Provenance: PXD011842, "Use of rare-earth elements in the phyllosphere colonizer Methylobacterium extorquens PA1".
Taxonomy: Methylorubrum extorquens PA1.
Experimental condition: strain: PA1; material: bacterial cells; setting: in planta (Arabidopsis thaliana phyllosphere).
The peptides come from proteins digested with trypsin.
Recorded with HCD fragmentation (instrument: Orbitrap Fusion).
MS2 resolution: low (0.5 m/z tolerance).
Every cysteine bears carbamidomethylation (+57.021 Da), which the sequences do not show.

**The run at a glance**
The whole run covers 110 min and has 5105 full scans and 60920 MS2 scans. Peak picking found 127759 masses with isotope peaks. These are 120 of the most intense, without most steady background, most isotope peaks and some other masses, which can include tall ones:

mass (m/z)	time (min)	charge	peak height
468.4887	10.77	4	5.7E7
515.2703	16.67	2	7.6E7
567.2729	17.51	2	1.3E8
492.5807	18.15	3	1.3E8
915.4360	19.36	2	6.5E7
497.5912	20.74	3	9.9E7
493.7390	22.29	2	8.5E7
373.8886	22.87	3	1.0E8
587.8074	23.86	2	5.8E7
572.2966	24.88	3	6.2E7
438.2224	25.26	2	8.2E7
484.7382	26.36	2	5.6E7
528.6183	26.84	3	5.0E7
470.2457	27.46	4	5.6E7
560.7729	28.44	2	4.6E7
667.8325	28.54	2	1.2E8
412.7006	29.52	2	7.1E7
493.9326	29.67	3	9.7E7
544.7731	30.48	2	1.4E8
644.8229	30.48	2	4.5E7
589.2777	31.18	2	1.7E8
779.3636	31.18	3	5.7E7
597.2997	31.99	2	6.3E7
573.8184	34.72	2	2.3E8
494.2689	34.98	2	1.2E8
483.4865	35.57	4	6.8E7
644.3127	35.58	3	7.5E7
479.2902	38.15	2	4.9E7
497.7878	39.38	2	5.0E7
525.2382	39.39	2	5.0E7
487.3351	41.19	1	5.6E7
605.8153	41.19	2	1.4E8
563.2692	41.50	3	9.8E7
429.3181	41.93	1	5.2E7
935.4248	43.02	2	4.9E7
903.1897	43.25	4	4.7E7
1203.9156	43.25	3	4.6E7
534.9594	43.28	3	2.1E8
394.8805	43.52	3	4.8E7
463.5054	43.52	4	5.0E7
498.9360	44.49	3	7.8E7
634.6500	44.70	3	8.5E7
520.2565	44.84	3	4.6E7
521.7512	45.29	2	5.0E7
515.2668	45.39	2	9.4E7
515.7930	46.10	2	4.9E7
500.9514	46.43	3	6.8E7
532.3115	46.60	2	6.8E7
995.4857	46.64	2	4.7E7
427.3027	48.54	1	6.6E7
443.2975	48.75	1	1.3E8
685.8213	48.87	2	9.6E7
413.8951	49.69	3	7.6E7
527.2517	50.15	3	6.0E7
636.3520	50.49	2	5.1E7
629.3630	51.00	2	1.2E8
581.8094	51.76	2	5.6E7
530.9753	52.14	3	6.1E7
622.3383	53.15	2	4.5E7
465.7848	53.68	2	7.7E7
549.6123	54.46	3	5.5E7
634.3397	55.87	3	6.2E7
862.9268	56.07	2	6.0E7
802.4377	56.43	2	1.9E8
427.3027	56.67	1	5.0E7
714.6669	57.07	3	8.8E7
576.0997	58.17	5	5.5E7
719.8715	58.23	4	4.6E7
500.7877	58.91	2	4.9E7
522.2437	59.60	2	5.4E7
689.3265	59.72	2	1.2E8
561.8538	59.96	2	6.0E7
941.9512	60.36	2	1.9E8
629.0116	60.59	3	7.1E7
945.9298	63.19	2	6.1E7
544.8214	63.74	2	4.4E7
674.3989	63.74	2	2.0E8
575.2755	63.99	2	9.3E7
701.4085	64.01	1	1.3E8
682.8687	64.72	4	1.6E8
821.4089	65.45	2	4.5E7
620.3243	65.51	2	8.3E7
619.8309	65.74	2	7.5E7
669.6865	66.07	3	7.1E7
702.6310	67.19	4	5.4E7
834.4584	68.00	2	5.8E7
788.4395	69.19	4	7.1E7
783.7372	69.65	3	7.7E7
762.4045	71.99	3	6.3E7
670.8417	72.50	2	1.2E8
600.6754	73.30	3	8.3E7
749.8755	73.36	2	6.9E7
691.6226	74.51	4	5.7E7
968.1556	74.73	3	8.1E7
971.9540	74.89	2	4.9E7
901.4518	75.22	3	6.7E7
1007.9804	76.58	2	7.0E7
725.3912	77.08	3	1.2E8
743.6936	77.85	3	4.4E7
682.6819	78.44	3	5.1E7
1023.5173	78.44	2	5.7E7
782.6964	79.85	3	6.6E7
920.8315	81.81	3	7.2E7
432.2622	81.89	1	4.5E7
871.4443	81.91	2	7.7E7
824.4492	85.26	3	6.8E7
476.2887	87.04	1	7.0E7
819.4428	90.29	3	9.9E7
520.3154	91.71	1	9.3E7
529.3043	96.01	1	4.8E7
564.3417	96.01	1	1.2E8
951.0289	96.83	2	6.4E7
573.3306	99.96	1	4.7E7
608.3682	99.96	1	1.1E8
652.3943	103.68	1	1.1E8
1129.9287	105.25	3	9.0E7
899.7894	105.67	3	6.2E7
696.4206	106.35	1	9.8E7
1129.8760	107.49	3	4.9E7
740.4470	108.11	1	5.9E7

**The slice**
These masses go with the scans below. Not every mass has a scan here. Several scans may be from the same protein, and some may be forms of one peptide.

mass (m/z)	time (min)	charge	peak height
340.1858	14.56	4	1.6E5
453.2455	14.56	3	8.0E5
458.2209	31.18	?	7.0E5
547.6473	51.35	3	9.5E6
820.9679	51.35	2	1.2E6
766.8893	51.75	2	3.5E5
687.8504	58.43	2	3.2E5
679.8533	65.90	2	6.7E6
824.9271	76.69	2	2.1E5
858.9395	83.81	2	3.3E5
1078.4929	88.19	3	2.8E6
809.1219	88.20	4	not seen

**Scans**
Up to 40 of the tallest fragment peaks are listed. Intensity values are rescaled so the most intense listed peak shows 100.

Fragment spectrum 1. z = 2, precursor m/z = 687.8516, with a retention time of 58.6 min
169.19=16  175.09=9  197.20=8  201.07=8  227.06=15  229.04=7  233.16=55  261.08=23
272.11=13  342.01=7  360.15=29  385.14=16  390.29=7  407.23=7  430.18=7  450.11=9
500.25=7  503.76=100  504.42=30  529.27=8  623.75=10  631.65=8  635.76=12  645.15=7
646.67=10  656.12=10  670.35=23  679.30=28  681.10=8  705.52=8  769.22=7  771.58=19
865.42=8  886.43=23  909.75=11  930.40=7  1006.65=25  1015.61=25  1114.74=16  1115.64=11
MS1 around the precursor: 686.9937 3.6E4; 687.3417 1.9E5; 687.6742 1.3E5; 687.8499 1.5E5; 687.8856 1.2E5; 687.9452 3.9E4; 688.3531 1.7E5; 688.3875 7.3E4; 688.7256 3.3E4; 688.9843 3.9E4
Possible peptides:
* M[Oxidation]IVEDTGLDIPR: 99%
Peak annotations:
233.16,a2+
360.15,b3+
1015.61,y9+
261.08,b2+
886.43,y8+
670.35,y6+
771.58,y7+
1114.74,y10+
385.14,y3+
272.11,y2+
1115.64,y10+ M+1
175.09,y1+
342.01,b3-H2O+
500.25,y4+

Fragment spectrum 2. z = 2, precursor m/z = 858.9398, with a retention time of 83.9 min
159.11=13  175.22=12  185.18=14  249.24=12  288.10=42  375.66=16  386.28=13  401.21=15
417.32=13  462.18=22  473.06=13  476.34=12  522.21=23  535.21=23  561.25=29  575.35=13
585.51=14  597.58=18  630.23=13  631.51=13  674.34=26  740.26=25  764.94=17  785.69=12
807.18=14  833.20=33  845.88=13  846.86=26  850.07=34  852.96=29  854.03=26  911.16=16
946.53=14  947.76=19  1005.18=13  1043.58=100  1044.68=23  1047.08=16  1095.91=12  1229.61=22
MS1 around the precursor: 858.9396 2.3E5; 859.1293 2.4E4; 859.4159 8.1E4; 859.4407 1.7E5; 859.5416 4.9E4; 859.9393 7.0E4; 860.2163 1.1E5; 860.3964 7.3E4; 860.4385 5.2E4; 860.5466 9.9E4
Possible peptides:
* AVIGFWPANSVGDDIR: 90%
Peak annotations:
1043.58,y10+ or b10+
288.10,y2+
850.07,p-H2O++
674.34,y6+ or b6+
522.21,y10++
1229.61,y11+
946.53,y9+
159.11,imm W
575.35,y5+
175.22,y1+

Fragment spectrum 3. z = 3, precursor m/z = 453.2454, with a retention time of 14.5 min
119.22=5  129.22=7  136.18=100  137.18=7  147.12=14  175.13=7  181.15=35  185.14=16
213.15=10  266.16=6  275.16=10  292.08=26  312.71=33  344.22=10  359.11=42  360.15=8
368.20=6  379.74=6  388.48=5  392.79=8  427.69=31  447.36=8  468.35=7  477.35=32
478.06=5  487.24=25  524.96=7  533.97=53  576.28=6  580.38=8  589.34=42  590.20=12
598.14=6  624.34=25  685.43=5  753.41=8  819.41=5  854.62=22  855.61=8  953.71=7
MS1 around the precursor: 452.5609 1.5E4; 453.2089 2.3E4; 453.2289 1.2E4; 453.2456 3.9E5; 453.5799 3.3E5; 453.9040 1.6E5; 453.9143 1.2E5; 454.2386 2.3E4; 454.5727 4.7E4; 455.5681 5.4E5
Possible peptides:
* YQIVTEHKPSR: 99%
Peak annotations:
136.18,imm Y
533.97,y9++
359.11,y3+
312.71,y5++
477.35,y8++
427.69,y7++
292.08,b2+
487.24,y4+
624.34,y5+
854.62,y7+
275.16,b2-NH3+
855.61,y7+ M+1
753.41,y6+
447.36,p-H2O+++
360.15,y3+ M+1
175.13,y1+
468.35,y8-H2O++
524.96,y9-H2O++

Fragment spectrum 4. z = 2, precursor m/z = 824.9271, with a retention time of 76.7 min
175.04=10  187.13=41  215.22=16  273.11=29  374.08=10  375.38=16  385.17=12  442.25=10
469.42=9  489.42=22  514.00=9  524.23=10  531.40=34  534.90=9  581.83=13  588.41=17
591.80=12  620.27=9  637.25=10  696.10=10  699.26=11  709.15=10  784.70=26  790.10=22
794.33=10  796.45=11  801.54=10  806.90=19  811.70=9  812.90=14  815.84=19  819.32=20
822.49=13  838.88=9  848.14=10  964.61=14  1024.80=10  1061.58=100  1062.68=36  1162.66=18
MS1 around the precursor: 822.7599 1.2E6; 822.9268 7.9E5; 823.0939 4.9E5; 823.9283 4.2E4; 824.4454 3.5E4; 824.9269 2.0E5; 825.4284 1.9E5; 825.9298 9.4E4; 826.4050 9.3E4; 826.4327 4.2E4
Possible peptides:
* TLSGQTPAAFWNSLR: 99%
Peak annotations:
1061.58,y9+
187.13,a2+
1062.68,y9+ M+1
531.40,y9++
489.42,y4+
815.84,p-H2O++
1162.66,y10+
588.41,b6+
375.38,y3+
215.22,b2+
964.61,y8+
581.83,y10++
822.49,y6+
469.42,b5-H2O+

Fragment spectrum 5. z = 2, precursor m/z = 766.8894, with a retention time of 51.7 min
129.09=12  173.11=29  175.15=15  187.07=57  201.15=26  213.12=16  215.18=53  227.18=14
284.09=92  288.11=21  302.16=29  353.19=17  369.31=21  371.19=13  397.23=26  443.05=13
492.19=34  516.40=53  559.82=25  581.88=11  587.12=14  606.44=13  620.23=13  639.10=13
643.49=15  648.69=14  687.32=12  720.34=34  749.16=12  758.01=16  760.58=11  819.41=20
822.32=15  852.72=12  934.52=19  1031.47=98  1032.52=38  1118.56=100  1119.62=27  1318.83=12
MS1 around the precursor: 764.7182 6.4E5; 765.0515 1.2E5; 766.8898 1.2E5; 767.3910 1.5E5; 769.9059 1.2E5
Possible peptides:
* TLSISPDVNNPGYR: 99%
Peak annotations:
1118.56,y10+
1031.47,y9+
284.09,b3-H2O+
187.07,a2+
215.18,b2+
516.40,y9++
1032.52,y9+ M+1
720.34,y6+
492.19,y4+
302.16,b3+
1119.62,y10+ M+1
397.23,b4-H2O+
559.82,y10++
819.41,y7+
934.52,y8+
758.01,p-H2O++
175.15,y1+
606.44,y5+
1318.83,y12+

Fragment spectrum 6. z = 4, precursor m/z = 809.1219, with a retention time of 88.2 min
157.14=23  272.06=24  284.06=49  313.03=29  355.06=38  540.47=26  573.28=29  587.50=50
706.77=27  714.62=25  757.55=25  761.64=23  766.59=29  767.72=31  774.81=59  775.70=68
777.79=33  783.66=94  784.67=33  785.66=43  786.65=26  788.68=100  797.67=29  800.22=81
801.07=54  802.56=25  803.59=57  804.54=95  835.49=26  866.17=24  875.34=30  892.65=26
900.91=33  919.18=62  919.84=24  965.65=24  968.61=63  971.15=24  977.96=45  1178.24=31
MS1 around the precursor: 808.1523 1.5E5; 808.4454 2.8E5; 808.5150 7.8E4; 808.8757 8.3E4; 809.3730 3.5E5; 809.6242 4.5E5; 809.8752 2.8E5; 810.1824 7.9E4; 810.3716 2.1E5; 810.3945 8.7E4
Possible peptides:
* LQAACGIAPADVMVSTVENTDEDWSFGHGR: 90%
Peak annotations:
804.54,p-H2O++++
968.61,y17++
919.18,y16++
875.34,y15++
573.28,y5+
313.03,b3+
157.14,y1-H2O+ or b3++

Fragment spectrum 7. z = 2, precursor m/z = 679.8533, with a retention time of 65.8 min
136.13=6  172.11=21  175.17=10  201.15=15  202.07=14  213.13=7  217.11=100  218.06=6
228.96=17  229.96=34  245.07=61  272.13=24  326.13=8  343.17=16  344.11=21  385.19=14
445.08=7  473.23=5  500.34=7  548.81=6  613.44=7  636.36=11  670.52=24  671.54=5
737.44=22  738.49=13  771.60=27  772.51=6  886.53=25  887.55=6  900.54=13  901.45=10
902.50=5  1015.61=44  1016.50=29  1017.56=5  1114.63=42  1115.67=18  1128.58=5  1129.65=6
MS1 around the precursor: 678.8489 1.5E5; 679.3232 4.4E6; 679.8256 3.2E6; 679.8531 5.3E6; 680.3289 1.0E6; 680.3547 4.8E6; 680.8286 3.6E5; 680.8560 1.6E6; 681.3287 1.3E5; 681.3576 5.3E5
Against scan 1, this peptide measures about 16.00 Da lighter. Shared peaks include that scan's y2+, y3+, y4+, y6+, y7+, y8+, y9+ and y10+. Shifted by that mass: that scan's b2+ to 245.07, b3+ to 344.11.
Possible peptides:
* MIVEDTGLDIPR: 99%
Peak annotations:
217.11,a2+
245.07,b2+
1015.61,y9+
1114.63,y10+
1016.50,y9+ M+1
771.60,y7+
886.53,y8+
272.13,y2+
670.52,y6+
344.11,b3+
1115.67,y10+ M+1
385.19,y3+
175.17,y1+
326.13,b3-H2O+
500.34,y4+
613.44,y5+
548.81,y10-H2O++
887.55,y8+ M+1
772.51,y7+ M+1
671.54,y6+ M+1
473.23,b4+

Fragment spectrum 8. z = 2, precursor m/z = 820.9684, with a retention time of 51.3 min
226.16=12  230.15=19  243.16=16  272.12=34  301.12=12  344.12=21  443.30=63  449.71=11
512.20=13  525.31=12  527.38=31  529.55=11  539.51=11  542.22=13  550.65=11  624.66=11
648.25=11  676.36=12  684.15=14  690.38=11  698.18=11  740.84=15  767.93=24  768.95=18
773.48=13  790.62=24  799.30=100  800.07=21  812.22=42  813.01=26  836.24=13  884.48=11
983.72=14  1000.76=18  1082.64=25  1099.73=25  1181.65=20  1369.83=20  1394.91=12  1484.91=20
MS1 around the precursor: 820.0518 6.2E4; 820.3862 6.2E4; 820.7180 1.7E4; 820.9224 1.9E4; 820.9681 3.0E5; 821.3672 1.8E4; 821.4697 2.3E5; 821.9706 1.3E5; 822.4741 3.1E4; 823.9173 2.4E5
Possible peptides:
* TQNVVVVQMITRPR: 99%
Peak annotations:
443.30,b4+
812.22,p-H2O++
272.12,y2+
1082.64,y9-NH3+
1099.73,y9+
344.12,b3+
1369.83,b12+
1181.65,y10-NH3+
230.15,b2+
1000.76,y8+
542.22,b5+
773.48,y6+
512.20,y4-NH3+
525.31,b5-NH3+
1394.91,y12-NH3+
884.48,y7-NH3+
529.55,y4+
550.65,y9++

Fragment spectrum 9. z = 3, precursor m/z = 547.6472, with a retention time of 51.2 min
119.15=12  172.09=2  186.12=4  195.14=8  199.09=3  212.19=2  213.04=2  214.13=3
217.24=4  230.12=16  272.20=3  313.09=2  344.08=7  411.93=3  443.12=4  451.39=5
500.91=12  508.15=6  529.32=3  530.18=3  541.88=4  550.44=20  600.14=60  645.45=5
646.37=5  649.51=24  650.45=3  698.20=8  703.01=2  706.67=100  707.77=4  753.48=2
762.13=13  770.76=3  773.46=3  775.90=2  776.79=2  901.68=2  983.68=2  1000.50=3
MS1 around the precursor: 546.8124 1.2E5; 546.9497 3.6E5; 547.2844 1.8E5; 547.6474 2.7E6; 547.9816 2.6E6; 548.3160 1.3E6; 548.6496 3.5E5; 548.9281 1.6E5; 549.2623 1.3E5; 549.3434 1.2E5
Same neutral mass as scan 8, in a different charge state and at about the same time. Shared peaks include that scan's b2+, b3+, b4+, y2+, y4+, y6+, y8+ and y9++.
Possible peptides:
* TQNVVVVQMITRPR: 99%
Peak annotations:
706.67,y12++
600.14,y10++
649.51,y11++
550.44,y9++
230.12,b2+
500.91,y8++
344.08,b3+
451.39,y7++
443.12,b4+
529.32,y4+
272.20,y2+
770.76,y13++
1000.50,y8+
773.46,y6+
212.19,b2-H2O+

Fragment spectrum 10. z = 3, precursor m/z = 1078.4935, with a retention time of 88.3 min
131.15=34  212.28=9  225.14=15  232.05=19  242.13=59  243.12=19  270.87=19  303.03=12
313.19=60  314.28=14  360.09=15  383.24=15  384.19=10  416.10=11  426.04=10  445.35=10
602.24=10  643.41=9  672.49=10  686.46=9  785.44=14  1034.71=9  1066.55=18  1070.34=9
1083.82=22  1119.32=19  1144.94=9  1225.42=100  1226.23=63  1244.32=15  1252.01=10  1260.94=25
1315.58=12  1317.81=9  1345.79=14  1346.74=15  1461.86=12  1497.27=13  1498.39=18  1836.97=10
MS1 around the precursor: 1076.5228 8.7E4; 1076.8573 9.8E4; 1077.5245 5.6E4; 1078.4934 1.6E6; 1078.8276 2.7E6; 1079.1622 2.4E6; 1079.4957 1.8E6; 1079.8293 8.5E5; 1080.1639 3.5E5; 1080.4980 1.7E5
Possible peptides:
* LQAACGIAPADVMVSTVENTDEDWSFGHGR: 90%
Peak annotations:
1225.42,y22++
313.19,b3+
242.13,b2+
1260.94,y23++
1083.82,y19++
232.05,y2+
225.14,b2-NH3+
1345.79,y25++
785.44,b8+
1252.01,y23-NH3++ or y23-H2O++
426.04,y4+
1836.97,y16+
686.46,a7+

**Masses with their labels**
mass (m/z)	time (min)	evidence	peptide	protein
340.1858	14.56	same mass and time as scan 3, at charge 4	YQIVTEHKPSR	Tautomerase family protein (A0A1S1P173)
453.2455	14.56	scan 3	YQIVTEHKPSR	Tautomerase family protein (A0A1S1P173)
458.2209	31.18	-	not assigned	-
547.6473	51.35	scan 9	TQNVVVVQMITRPR	Tautomerase family protein (A0A1S1P173)
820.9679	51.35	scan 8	TQNVVVVQMITRPR	Tautomerase family protein (A0A1S1P173)
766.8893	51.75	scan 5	TLSISPDVNNPGYR	metH
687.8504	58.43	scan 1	M[Oxidation]IVEDTGLDIPR	Tautomerase family protein (A0A1S1P173)
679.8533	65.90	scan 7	MIVEDTGLDIPR	Tautomerase family protein (A0A1S1P173)
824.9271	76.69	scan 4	TLSGQTPAAFWNSLR	metH
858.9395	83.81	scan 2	AVIGFWPANSVGDDIR	metH
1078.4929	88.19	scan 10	LQAACGIAPADVMVSTVENTDEDWSFGHGR	a variant or close relative of Tautomerase family protein (A0A1S1P173)
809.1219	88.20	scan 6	LQAACGIAPADVMVSTVENTDEDWSFGHGR	a variant or close relative of Tautomerase family protein (A0A1S1P173)

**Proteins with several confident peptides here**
- Scans 1, 3, 6, 7, 8, 9 and 10: 4 peptides of Tautomerase family protein (BK022_19260, A0A1S1P173, Methylorubrum extorquens) or of its close relatives.
- Scans 2, 4 and 5: 3 peptides of Methionine synthase (metH, A0AAX3WM97, Methylorubrum extorquens). These scans cover residues 146-159, 229-243 and 1011-1026 of its 1250 residues.